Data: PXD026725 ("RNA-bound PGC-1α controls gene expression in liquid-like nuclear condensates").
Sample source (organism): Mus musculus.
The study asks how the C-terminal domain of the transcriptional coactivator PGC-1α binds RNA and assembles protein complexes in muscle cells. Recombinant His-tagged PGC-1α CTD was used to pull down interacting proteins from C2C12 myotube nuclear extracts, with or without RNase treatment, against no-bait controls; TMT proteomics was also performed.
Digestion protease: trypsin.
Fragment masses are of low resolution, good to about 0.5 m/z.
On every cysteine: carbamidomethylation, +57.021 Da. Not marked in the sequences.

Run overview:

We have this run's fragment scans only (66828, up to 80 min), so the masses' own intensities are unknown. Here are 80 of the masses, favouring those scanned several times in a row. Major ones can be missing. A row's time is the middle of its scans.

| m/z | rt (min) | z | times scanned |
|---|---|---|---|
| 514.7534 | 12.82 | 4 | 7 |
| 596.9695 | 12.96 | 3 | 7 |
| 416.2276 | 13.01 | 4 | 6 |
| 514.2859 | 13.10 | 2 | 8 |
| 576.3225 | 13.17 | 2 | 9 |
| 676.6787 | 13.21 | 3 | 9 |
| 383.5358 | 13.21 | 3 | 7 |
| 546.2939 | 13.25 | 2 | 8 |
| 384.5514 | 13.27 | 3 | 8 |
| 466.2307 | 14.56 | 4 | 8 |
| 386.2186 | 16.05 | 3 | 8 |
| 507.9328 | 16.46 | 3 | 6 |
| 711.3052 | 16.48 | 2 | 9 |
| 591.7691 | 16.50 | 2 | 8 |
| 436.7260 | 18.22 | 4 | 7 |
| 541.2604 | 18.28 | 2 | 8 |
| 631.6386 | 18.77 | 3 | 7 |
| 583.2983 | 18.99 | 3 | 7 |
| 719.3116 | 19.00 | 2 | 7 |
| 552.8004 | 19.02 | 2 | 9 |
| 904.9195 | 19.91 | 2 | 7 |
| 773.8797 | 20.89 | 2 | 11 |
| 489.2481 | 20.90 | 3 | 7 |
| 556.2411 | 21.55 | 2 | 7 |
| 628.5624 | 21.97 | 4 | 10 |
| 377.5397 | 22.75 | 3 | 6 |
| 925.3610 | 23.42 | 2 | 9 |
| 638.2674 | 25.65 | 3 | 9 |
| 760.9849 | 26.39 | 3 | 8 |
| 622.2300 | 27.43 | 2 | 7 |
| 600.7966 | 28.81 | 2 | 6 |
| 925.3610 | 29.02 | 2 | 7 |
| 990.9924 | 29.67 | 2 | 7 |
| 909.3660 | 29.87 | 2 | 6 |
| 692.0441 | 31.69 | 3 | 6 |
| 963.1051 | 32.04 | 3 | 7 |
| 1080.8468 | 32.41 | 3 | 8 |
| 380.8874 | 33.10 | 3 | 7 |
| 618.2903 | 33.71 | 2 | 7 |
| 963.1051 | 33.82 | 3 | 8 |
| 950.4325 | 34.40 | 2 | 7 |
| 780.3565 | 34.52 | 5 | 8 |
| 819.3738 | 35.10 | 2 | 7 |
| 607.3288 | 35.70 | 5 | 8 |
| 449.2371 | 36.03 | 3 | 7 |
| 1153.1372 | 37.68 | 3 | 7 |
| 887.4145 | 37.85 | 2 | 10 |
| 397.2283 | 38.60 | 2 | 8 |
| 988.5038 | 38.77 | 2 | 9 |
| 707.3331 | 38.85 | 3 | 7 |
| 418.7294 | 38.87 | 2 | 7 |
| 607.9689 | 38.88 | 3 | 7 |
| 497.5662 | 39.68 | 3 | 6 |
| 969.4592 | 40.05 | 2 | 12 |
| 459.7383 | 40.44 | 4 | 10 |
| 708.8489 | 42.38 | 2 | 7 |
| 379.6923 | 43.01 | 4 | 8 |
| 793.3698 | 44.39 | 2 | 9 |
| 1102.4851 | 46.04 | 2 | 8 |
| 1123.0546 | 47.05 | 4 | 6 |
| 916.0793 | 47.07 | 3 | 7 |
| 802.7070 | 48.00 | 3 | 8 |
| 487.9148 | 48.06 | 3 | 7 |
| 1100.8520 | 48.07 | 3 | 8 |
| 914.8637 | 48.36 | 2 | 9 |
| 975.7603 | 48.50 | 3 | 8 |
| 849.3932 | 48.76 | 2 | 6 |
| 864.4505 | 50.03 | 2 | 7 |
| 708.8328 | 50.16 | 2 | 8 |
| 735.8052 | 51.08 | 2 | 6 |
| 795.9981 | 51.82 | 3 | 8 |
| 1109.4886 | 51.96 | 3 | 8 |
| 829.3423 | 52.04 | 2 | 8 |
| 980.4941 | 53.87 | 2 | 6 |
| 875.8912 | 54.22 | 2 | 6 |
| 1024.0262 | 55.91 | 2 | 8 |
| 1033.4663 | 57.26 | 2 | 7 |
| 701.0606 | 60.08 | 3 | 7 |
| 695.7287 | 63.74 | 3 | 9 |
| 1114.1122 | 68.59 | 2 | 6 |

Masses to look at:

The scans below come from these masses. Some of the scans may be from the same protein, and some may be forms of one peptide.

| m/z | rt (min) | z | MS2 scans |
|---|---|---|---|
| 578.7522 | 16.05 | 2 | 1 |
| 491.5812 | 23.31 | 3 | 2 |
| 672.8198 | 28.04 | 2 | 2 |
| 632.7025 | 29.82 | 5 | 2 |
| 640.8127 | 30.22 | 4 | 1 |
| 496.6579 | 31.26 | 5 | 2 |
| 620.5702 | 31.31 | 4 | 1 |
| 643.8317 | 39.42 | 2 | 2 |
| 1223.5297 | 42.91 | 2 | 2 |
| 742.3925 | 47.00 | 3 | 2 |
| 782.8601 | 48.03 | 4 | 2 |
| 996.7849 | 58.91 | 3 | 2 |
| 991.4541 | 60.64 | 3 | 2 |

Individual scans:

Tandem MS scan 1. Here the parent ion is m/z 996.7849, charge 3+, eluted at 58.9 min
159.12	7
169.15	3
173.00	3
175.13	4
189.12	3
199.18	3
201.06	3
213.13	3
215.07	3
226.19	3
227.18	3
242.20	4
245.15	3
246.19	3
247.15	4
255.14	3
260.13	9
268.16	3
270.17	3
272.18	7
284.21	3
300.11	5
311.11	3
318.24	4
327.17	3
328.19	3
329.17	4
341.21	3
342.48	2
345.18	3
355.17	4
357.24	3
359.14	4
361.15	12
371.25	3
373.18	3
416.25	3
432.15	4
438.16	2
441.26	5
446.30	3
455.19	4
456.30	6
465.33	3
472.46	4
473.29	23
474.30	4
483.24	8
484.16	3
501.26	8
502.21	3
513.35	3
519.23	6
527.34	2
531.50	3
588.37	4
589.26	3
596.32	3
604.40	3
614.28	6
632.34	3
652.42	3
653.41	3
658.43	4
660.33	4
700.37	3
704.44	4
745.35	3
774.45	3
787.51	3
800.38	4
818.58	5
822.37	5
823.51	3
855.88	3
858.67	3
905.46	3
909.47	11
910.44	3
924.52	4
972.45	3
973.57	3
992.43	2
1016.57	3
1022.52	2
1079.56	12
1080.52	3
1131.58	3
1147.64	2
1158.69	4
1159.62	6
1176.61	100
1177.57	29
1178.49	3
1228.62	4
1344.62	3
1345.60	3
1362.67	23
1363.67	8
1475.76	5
Possible peptides:
  MDAIKVFCNM(+15.99)ETGETCINASPMTVPR	near certain, 98%
From: Collagen alpha-1(III) chain (Col3a1, P08121)
Annotated peaks: 1362.67 [y_24-H2O++], 1079.56 [b_9], 272.18 [y_2], 1475.76 [y_13], 247.15 [b_2], 318.24 [b_3], 472.46 [y_4], 175.13 [y_1], 658.43 [b_6], 1080.52 [b_9 isotope], 700.37 [y_6], 371.25 [y_3], 972.45 [y_9]

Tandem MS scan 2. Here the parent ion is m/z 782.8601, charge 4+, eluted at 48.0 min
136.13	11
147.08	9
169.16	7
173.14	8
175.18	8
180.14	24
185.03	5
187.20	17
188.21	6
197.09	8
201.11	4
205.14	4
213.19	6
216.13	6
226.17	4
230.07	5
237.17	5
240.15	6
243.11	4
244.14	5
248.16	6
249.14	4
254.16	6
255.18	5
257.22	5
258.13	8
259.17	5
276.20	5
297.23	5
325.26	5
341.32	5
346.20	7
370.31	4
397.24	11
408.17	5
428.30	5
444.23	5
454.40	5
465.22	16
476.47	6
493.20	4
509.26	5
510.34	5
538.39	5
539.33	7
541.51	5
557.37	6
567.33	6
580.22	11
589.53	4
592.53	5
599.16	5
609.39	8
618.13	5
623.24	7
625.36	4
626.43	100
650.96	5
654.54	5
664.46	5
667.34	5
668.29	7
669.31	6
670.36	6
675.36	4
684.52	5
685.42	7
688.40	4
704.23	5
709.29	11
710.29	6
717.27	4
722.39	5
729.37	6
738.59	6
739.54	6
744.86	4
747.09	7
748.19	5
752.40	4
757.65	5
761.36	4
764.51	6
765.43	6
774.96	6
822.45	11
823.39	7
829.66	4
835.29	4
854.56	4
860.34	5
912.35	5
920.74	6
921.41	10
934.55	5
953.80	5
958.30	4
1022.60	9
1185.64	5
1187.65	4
Possible peptides:
  LM(+15.99)GSNEGEFKAEGNSKFTYTVLEDGCTK	very likely, 90%
From: Collagen alpha-1(III) chain (Col3a1, P08121)
Annotated peaks: 465.22 [y_4], 822.45 [y_7], 709.29 [y_6], 580.22 [y_5], 136.13 [immonium Y], 921.41 [y_8], 147.08 [y_1], 1022.60 [y_9], 823.39 [y_7 isotope], 710.29 [y_6 isotope], 248.16 [y_2], 1185.64 [y_10], 408.17 [y_3], 243.11 [b_2-H2O]

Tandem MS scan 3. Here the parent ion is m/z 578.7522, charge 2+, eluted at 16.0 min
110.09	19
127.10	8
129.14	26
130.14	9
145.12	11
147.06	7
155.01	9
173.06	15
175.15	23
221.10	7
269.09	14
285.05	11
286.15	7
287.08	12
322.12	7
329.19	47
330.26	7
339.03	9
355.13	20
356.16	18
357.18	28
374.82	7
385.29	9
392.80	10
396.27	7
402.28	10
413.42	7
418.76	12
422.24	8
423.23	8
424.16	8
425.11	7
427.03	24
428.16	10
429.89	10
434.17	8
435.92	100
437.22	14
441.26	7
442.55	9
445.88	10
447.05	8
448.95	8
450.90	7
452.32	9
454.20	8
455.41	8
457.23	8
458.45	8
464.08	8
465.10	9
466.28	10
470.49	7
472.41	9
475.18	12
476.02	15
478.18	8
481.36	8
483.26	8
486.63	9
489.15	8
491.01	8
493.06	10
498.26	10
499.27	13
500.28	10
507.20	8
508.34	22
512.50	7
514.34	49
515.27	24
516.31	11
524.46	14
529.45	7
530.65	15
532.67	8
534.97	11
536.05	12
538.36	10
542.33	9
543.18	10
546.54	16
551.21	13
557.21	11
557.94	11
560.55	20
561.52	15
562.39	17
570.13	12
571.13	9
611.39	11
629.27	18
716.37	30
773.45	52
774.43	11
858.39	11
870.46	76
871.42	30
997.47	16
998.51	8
Possible peptides:
  DGNPGSDGQPGR	near certain, 99%
From: Collagen alpha-1(III) chain (Col3a1, P08121)
Annotated peaks: 435.92 [y_9++], 870.46 [y_9], 773.45 [y_8], 514.34 [y_5], 329.19 [y_3], 871.42 [y_9 isotope], 716.37 [y_7], 175.15 [y_1], 629.27 [y_6], 173.06 [b_2], 269.09 [b_3-H2O], 287.08 [b_3], 774.43 [y_8 isotope], 145.12 [a_2], 155.01 [b_2-H2O], 457.23 [y_4], 423.23 [b_5-H2O], 441.26 [b_5]

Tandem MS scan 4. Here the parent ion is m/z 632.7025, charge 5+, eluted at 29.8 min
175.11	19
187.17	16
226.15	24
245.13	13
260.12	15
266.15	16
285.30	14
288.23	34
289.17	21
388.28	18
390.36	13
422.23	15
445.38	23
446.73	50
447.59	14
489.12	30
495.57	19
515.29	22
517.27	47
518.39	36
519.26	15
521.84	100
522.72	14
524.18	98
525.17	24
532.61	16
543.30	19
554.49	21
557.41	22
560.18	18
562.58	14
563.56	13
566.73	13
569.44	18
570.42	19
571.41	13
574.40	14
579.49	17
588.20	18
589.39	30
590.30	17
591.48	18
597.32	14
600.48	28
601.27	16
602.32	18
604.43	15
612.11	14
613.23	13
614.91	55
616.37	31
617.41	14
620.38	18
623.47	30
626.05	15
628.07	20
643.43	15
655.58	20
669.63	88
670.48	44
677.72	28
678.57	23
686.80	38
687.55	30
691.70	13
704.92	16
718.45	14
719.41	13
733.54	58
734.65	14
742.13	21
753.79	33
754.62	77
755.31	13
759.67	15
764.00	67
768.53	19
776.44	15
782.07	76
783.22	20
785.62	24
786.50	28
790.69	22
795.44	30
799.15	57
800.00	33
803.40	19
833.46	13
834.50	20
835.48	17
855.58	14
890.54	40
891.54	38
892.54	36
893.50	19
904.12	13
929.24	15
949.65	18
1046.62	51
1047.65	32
Possible peptides:
  DGSPGGKGDRGEN(+0.98)GSPGAPGAPGHPGPPGPVGPSGK	very likely, 85%
  something unlisted	long shot, 15%
From: Collagen alpha-1(III) chain (Col3a1, P08121)
Annotated peaks: 521.84 [y_18+++], 669.63 [y_15++], 782.07 [y_18++], 764.00 [b_17++], 733.54 [y_17++], 799.15 [b_18++], 614.91 [b_13++], 1046.62 [y_12], 686.80 [b_15++], 1047.65 [y_12 isotope], 795.44 [y_9], 445.38 [y_5], 557.41 [b_12++], 949.65 [y_11], 388.28 [y_4], 260.12 [b_3], 643.43 [b_14++]

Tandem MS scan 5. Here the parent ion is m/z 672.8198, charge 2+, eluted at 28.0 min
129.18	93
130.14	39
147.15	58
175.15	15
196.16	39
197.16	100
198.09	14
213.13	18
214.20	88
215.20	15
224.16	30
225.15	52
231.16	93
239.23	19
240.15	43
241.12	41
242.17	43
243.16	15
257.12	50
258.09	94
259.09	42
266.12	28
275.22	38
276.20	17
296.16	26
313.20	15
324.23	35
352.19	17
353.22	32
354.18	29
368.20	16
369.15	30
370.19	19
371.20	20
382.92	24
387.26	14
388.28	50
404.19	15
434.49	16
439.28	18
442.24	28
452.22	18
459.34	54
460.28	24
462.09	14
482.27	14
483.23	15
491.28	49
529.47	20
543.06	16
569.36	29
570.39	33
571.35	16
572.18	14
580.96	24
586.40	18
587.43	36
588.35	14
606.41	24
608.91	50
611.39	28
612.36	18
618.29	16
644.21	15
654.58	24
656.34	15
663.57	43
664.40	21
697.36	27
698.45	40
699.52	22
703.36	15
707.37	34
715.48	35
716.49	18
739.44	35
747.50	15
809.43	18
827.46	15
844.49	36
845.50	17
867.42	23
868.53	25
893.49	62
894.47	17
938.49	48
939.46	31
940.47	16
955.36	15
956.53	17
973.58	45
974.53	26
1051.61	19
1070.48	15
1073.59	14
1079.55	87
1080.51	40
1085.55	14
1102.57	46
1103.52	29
Possible peptides:
  KHWWTDSGAEK	near certain, 99%
From: Collagen alpha-1(III) chain (Col3a1, P08121)
Annotated peaks: 129.18 [y_1-H2O], 1079.55 [y_9], 893.49 [y_8], 147.15 [y_1], 608.91 [y_10++], 491.28 [y_5], 663.57 [precursor-H2O++], 1080.51 [y_9 isotope], 739.44 [b_5], 707.37 [y_7], 266.12 [b_2], 606.41 [y_6], 1051.61 [b_9-H2O], 452.22 [b_3], 894.47 [y_8 isotope], 404.19 [y_4], 387.26 [y_4-NH3]

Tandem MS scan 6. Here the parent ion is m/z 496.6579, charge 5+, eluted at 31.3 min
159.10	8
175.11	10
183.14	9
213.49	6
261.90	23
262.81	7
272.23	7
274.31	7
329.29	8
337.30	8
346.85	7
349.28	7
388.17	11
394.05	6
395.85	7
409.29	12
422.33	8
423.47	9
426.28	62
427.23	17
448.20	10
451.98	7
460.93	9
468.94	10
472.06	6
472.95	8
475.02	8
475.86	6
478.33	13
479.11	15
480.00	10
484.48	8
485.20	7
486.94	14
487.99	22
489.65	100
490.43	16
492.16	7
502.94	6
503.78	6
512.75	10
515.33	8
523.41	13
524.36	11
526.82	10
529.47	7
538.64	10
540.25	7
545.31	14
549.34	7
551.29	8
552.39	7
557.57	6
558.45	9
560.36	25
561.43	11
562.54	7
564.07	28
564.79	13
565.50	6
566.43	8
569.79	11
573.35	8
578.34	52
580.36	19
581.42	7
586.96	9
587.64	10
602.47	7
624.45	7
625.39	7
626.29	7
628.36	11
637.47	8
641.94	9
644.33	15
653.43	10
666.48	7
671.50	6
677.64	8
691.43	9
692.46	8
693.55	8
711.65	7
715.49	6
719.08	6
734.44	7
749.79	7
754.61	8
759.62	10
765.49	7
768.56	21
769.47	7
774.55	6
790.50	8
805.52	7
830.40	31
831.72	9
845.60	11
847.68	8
Possible peptides:
  GPVGPHGPPGKDGTSGHPGPIGPPGPR	near certain, 99%
From: Collagen alpha-1(III) chain (Col3a1, P08121)
Annotated peaks: 426.28 [y_4], 830.40 [y_9-NH3], 768.56 [b_17++], 580.36 [y_6], 427.23 [y_4 isotope], 545.31 [b_6], 523.41 [y_5], 409.29 [y_4-NH3 or y_13+++], 845.60 [b_19++], 175.11 [y_1], 329.29 [y_3], 472.95 [y_10++], 790.50 [y_8], 602.47 [b_7], 581.42 [y_6 isotope], 272.23 [y_2]

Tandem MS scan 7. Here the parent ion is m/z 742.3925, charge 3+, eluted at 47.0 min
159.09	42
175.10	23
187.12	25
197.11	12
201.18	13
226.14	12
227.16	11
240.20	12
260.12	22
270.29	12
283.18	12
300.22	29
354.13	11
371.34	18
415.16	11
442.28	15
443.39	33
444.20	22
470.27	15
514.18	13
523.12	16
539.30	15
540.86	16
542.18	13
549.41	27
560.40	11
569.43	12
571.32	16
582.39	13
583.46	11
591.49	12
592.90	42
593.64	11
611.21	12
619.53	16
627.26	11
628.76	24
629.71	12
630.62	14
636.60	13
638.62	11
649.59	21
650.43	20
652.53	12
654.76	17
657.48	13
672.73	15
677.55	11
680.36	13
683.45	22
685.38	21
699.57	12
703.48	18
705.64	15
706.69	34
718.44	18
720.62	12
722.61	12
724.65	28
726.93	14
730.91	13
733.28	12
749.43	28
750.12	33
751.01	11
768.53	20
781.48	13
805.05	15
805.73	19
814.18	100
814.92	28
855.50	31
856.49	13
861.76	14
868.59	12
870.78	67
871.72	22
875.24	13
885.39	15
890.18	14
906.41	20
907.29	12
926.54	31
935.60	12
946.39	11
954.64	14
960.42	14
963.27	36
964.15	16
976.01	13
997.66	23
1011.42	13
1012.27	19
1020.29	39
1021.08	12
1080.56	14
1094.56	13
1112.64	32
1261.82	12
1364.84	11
Possible peptides:
  SVNGQIESLISPDGSRKNPAR	near certain, 99%
From: Collagen alpha-1(III) chain (Col3a1, P08121)
Annotated peaks: 814.18 [y_15++], 870.78 [y_16++], 159.09 [a_2], 592.90 [y_11++], 1020.29 [y_19++], 963.27 [y_18++], 443.39 [y_8++], 749.43 [y_14++], 549.41 [y_10++], 187.12 [b_2], 175.10 [y_1], 649.59 [y_12++], 885.39 [y_8], 699.57 [b_14++], 283.18 [b_3-H2O]

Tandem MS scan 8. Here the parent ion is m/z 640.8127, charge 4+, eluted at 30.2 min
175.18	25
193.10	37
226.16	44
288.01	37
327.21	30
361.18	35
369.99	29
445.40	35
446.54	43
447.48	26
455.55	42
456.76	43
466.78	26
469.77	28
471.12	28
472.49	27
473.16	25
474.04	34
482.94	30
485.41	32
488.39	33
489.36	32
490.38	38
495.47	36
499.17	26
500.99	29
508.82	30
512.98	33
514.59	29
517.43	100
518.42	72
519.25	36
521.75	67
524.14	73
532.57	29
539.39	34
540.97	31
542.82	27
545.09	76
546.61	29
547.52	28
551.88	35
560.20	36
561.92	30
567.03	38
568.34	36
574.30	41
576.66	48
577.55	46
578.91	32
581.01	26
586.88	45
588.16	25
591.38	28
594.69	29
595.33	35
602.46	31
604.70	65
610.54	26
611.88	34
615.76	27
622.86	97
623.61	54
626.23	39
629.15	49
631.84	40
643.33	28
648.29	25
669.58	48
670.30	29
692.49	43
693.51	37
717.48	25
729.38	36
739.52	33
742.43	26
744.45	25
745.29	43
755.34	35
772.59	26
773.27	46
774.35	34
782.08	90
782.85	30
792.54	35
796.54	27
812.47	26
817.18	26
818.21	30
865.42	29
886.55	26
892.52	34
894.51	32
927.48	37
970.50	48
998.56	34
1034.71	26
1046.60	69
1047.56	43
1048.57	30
Against scan 4, the neutral mass is about 599.25 Da lighter. Shared peaks include scan 4's y_5, y_12, y_15++ and y_18++.
Possible peptides:
  GDRGENGSPGAPGAPGHPGPPGPVGPSGK	very likely, 90%
From: Collagen alpha-1(III) chain (Col3a1, P08121)
Annotated peaks: 782.08 [y_18++], 1046.60 [y_12], 629.15 [b_6], 669.58 [y_15++], 773.27 [b_8], 1047.56 [y_12 isotope], 927.48 [b_10], 445.40 [y_5], 892.52 [y_10], 894.51 [y_21++]

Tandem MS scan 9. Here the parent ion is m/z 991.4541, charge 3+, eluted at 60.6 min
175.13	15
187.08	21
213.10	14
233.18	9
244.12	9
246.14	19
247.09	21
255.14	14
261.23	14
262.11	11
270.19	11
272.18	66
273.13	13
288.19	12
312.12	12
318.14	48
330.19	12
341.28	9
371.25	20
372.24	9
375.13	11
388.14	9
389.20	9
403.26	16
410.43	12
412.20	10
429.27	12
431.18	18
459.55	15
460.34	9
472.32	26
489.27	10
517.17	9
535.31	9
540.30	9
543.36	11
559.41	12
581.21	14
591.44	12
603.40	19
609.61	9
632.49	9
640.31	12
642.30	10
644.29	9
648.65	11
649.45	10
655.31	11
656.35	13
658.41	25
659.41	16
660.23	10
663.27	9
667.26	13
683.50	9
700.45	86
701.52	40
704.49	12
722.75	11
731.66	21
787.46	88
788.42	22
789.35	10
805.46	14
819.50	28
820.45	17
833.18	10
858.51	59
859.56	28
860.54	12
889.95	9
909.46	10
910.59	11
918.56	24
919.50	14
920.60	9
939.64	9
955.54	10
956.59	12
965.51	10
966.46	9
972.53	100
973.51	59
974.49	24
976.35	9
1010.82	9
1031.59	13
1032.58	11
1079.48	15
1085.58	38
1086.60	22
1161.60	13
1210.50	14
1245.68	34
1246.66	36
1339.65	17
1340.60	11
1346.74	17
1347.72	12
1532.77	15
Compared with scan 1, the neutral mass is about 15.99 Da lighter. Recurring here: that scan's b_6, b_9, y_1, y_2, y_3, y_4, y_6 and y_9.
Possible peptides:
  MDAIKVFCNMETGETCINASPMTVPR	near certain, 99%
From: Collagen alpha-1(III) chain (Col3a1, P08121)
Annotated peaks: 972.53 [y_9], 787.46 [y_7], 700.45 [y_6], 272.18 [y_2], 973.51 [y_9 isotope], 858.51 [y_8], 318.14 [b_3], 701.52 [y_6 isotope], 1085.58 [y_10], 1245.68 [y_11], 859.56 [y_8 isotope], 472.32 [y_4], 658.41 [b_6], 1086.60 [y_10 isotope], 247.09 [b_2], 371.25 [y_3], 603.40 [y_5], 431.18 [b_4], 1339.65 [b_11], 1346.74 [y_12], 403.26 [b_7++ or a_4], 1532.77 [y_14], 175.13 [y_1], 1079.48 [b_9], 255.14 [y_2-NH3], 1210.50 [b_10], 805.46 [b_7], 1347.72 [y_12 isotope], 559.41 [b_5], 543.36 [y_10++], 1340.60 [b_11 isotope], 955.54 [y_9-NH3], 965.51 [b_8], 540.30 [b_9++]

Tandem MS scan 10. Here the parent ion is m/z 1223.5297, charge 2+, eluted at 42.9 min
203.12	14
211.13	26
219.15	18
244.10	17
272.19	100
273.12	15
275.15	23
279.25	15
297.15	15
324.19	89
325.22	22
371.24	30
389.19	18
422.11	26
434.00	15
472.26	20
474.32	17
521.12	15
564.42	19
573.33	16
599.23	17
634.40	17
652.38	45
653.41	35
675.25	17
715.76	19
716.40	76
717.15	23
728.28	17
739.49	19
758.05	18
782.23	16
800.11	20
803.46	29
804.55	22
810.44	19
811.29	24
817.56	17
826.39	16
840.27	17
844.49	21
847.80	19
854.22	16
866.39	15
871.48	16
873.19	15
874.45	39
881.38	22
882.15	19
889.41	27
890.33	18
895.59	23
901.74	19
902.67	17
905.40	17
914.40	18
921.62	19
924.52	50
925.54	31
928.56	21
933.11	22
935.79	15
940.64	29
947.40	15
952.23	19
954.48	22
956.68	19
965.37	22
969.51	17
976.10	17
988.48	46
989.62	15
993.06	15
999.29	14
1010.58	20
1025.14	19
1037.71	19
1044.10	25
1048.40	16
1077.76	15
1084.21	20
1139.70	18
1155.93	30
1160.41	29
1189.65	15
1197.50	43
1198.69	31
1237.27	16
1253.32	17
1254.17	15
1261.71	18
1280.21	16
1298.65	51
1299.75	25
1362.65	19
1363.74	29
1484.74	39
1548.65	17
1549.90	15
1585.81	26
Compared with scan 1, this peptide measures about 542.29 Da lighter. Shared peaks include that scan's y_2, y_3 and y_4.
Possible peptides:
  VFCNM(+15.99)ETGETCINASPM(+15.99)TVPR	near certain, 99%
From: Collagen alpha-1(III) chain (Col3a1, P08121)
Annotated peaks: 272.19 [y_2], 716.40 [y_6], 988.48 [y_9], 874.45 [y_8], 371.24 [y_3], 803.46 [y_7], 472.26 [y_4], 1362.65 [y_12], 1261.71 [y_11], 219.15 [a_2], 389.19 [b_3-H2O], 1548.65 [y_14], 989.62 [y_9 isotope], 521.12 [b_4]

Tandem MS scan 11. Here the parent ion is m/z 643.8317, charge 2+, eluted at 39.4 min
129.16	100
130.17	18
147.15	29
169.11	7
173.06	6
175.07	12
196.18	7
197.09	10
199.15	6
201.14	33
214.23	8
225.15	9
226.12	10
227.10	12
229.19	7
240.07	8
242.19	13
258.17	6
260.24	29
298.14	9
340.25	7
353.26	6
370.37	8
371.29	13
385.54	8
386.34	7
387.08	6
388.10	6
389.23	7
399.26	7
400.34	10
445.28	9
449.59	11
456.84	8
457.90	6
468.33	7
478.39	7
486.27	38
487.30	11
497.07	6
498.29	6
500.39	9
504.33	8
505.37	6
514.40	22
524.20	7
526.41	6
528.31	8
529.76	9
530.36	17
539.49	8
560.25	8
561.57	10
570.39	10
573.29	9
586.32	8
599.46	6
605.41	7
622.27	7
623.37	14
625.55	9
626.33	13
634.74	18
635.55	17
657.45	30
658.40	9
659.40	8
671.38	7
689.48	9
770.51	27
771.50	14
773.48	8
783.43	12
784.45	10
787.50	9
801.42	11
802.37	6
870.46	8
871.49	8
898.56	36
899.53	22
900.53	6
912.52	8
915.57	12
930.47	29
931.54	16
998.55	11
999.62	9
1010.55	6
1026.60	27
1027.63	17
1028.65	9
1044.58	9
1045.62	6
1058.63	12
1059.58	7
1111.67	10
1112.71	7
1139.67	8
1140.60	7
Possible peptides:
  DLKFCHPELK	near certain, 99%
From: Collagen alpha-1(III) chain (Col3a1, P08121)
Annotated peaks: 129.16 [y_1-H2O], 486.27 [y_4 or b_4-H2O], 898.56 [b_7], 201.14 [a_2], 930.47 [y_7], 147.15 [y_1], 260.24 [y_2], 899.53 [b_7 isotope], 634.74 [precursor-H2O++], 931.54 [y_7 isotope], 623.37 [y_5], 371.29 [y_3-H2O], 242.19 [y_2-H2O], 783.43 [y_6], 1058.63 [y_8], 801.42 [b_6], 586.32 [y_9++], 870.46 [a_7], 912.52 [y_7-H2O], 504.33 [b_4], 468.33 [y_4-H2O], 605.41 [y_5-H2O], 340.25 [b_3-NH3], 389.23 [y_3], 1140.60 [b_9], 1059.58 [y_8 isotope], 229.19 [b_2], 1010.55 [b_8-NH3], 802.37 [b_6 isotope]

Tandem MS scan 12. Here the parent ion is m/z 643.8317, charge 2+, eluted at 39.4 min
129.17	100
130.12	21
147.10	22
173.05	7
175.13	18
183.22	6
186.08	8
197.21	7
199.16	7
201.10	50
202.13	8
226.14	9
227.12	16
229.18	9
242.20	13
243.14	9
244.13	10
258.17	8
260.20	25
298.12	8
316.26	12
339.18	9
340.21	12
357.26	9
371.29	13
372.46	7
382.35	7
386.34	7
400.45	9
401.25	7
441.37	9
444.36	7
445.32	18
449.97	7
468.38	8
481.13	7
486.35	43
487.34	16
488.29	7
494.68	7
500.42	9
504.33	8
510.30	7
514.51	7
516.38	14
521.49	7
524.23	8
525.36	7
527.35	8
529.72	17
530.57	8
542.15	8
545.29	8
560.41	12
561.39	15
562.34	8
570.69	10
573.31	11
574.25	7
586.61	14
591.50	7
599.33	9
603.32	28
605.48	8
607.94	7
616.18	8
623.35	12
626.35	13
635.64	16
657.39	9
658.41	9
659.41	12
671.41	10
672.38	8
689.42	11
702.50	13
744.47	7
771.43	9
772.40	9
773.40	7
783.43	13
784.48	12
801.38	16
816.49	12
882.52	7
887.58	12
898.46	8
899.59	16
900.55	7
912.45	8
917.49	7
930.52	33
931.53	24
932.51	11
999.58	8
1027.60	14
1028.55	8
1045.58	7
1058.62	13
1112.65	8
Same precursor as scan 11 and at about the same time. Shared peaks include scan 11's b_7, y_1, y_2, y_5, y_6, y_7, y_8 and y_9++.
Possible peptides:
  DLKFCHPELK	near certain, 99%
From: Collagen alpha-1(III) chain (Col3a1, P08121)
Annotated peaks: 129.17 [y_1-H2O], 201.10 [a_2], 486.35 [y_4], 930.52 [y_7], 260.20 [y_2], 931.53 [y_7 isotope], 147.10 [y_1], 801.38 [b_6], 586.61 [y_9++], 1027.60 [b_8], 1058.62 [y_8], 783.43 [y_6], 371.29 [y_3-H2O], 242.20 [y_2-H2O], 340.21 [b_3-NH3], 623.35 [y_5], 357.26 [b_3], 339.18 [b_3-H2O], 229.18 [b_2], 1028.55 [b_8 isotope], 504.33 [b_4], 1112.65 [a_9], 898.46 [b_7], 468.38 [y_4-H2O], 912.45 [y_7-H2O]

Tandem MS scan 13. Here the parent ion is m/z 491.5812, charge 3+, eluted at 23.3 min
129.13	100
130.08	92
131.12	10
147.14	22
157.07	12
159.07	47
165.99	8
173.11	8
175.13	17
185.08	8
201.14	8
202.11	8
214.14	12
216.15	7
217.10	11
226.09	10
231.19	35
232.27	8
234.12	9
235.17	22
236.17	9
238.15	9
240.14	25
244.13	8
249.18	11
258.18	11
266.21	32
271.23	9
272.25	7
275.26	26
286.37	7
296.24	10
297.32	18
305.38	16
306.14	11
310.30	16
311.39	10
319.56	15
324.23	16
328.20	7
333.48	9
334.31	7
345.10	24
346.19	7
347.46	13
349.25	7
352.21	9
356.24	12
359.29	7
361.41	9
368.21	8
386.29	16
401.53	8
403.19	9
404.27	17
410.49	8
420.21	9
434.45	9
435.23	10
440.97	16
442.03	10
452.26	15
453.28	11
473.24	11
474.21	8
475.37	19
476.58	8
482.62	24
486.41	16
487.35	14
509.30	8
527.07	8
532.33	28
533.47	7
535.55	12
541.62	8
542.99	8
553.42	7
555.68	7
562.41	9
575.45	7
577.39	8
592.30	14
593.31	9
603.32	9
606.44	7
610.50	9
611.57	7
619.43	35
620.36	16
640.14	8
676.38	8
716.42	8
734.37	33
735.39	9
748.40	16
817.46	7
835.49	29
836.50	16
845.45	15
Compared with scan 5, this peptide measures about 128.10 Da heavier. Recurring here: that scan's b_2, b_3 and y_1. Moved by the same mass: that scan's y_4 to 532.33 (y_5 here), y_5 to 619.43 (y_6 here), y_6 to 734.37 (y_7 here), y_7 to 835.49 (y_8 here).
Possible peptides:
  KHWWTDSGAEKK	near certain, 99%
From: Collagen alpha-1(III) chain (Col3a1, P08121)
Annotated peaks: 129.13 [y_1-H2O], 159.07 [immonium W], 619.43 [y_6], 734.37 [y_7], 266.21 [b_2], 835.49 [y_8], 532.33 [y_5], 275.26 [y_2], 147.14 [y_1], 475.37 [y_4], 404.27 [y_3], 310.30 [y_6++], 386.29 [y_3-H2O], 836.50 [y_8 isotope], 452.26 [b_3], 535.55 [b_9++], 258.18 [y_2-NH3], 249.18 [b_2-NH3], 435.23 [b_3-NH3], 238.15 [y_4++ or a_2], 735.39 [y_7 isotope], 817.46 [y_8-H2O], 533.47 [y_5 isotope]

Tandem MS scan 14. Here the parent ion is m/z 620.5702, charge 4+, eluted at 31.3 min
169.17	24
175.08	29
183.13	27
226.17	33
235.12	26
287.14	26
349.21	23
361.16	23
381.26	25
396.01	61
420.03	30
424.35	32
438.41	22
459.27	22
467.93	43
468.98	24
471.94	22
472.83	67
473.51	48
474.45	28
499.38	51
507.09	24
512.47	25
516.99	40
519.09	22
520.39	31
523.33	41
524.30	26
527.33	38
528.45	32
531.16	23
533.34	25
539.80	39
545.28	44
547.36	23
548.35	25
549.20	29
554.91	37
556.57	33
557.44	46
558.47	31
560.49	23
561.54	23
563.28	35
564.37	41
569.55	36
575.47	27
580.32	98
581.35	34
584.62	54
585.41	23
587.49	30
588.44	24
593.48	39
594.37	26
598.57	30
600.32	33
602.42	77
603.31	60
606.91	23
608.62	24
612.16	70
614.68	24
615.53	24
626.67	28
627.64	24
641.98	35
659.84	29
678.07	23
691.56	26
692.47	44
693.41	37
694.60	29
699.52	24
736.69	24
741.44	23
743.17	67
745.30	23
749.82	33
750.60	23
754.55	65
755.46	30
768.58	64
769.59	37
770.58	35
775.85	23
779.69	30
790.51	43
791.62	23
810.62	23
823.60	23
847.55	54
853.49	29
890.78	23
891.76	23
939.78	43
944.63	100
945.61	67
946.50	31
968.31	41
Same neutral mass as scan 6, at another charge and at about the same time. Shared peaks include that scan's b_7, b_17++, y_1, y_5, y_6 and y_8.
Possible peptides:
  GPVGPHGPPGKDGTSGHPGPIGPPGPR	near certain, 99%
From: Collagen alpha-1(III) chain (Col3a1, P08121)
Annotated peaks: 944.63 [y_10], 580.32 [y_6], 602.42 [b_7], 945.61 [y_10 isotope], 768.58 [b_17++], 847.55 [y_9], 545.28 [b_6 or b_18+++], 692.47 [y_15++], 790.51 [y_8], 939.78 [y_20++], 968.31 [y_21++], 523.33 [y_5], 581.35 [y_6 isotope], 749.82 [y_16++], 226.17 [a_3], 853.49 [b_10], 175.08 [y_1], 699.52 [b_8], 791.62 [y_8 isotope]

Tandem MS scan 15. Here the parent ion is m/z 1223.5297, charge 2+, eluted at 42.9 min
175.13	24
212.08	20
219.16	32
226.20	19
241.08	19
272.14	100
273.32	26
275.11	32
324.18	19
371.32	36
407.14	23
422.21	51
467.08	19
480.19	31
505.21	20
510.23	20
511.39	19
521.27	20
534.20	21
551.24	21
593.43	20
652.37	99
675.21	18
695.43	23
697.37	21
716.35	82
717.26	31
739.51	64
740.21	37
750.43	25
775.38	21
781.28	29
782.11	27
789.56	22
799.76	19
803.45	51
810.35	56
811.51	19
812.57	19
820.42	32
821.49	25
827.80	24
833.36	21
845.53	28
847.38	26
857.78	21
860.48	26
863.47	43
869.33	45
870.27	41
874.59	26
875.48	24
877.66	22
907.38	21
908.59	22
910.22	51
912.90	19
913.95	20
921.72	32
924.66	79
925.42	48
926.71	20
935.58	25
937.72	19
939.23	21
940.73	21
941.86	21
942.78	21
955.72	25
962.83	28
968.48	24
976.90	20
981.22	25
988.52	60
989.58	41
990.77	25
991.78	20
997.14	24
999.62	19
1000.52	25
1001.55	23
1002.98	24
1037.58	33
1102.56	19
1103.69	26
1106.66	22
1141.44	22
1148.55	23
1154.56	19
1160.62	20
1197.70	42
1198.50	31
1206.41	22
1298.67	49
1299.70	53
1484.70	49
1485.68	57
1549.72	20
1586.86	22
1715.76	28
Same precursor as scan 10 and at about the same time. The peaks in common include that scan's b_4, y_2, y_3, y_6, y_7, y_8 and y_9.
Possible peptides:
  VFCNM(+15.99)ETGETCINASPM(+15.99)TVPR	very likely, 90%
From: Collagen alpha-1(III) chain (Col3a1, P08121)
Annotated peaks: 272.14 [y_2], 716.35 [y_6], 988.52 [y_9], 803.45 [y_7], 989.58 [y_9 isotope], 371.32 [y_3], 219.16 [a_2], 717.26 [y_6 isotope], 874.59 [y_8], 175.13 [y_1], 407.14 [b_3], 551.24 [y_10++], 521.27 [b_4]

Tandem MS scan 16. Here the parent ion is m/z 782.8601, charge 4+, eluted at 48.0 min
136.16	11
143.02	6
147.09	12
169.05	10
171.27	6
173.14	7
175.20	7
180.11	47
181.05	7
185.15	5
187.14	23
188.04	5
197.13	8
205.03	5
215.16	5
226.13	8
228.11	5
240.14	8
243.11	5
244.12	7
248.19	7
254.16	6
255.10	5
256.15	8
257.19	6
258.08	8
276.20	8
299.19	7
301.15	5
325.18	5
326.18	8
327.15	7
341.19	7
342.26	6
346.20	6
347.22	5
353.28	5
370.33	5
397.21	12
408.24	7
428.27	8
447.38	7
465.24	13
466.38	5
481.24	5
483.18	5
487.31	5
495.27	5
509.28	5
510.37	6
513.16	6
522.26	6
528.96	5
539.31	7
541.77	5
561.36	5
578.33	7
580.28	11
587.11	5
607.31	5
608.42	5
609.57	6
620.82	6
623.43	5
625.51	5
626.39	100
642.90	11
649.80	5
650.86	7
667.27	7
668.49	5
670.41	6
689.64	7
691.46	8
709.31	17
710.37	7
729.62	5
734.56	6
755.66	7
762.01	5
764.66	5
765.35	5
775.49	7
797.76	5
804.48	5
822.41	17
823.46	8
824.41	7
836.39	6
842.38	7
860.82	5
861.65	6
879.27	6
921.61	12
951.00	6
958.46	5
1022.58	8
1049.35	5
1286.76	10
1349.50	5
Same precursor as scan 2 and at about the same time. Recurring here: that scan's y_2, y_3, y_4, y_5, y_6, y_7, y_8 and y_9.
Possible peptides:
  LM(+15.99)GSNEGEFKAEGNSKFTYTVLEDGCTK	near certain, 99%
From: Collagen alpha-1(III) chain (Col3a1, P08121)
Annotated peaks: 709.31 [y_6], 822.41 [y_7], 465.24 [y_4], 147.09 [y_1], 921.61 [y_8], 136.16 [immonium Y], 580.28 [y_5], 1286.76 [y_11], 691.46 [y_6-H2O], 823.46 [y_7 isotope], 1022.58 [y_9], 248.19 [y_2], 408.24 [y_3], 710.37 [y_6 isotope], 466.38 [y_4 isotope], 243.11 [b_2-H2O]

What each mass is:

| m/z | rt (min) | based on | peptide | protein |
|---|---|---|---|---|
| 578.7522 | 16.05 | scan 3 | DGNPGSDGQPGR | Col3a1 |
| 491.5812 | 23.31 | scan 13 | KHWWTDSGAEKK | Col3a1 |
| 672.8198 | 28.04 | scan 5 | KHWWTDSGAEK | Col3a1 |
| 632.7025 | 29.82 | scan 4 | DGSPGGKGDRGEN(+0.98)GSPGAPGAPGHPGPPGPVGPSGK | Col3a1 |
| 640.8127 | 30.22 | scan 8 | GDRGENGSPGAPGAPGHPGPPGPVGPSGK | Col3a1 |
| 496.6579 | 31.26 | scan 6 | GPVGPHGPPGKDGTSGHPGPIGPPGPR | Col3a1 |
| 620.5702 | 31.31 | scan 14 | GPVGPHGPPGKDGTSGHPGPIGPPGPR | Col3a1 |
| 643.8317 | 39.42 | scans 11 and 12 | DLKFCHPELK | Col3a1 |
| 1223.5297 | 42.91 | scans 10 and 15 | VFCNM(+15.99)ETGETCINASPM(+15.99)TVPR | Col3a1 |
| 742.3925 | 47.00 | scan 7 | SVNGQIESLISPDGSRKNPAR | Col3a1 |
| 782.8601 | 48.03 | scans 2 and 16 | LM(+15.99)GSNEGEFKAEGNSKFTYTVLEDGCTK | Col3a1 |
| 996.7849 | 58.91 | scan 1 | MDAIKVFCNM(+15.99)ETGETCINASPMTVPR | Col3a1 |
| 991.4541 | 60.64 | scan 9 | MDAIKVFCNMETGETCINASPMTVPR | Col3a1 |

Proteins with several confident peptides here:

- Scans 1, 2, 3, 4, 5, 6, 7, 8, 9, 10, 11, 12, 13, 14, 15 and 16: 11 peptides of Collagen alpha-1(III) chain (Col3a1, P08121). These scans cover residues 1012-1059, 1139-1165, 1238-1258, 1262-1271, 1285-1322 and 1390-1417 of its 1464 residues.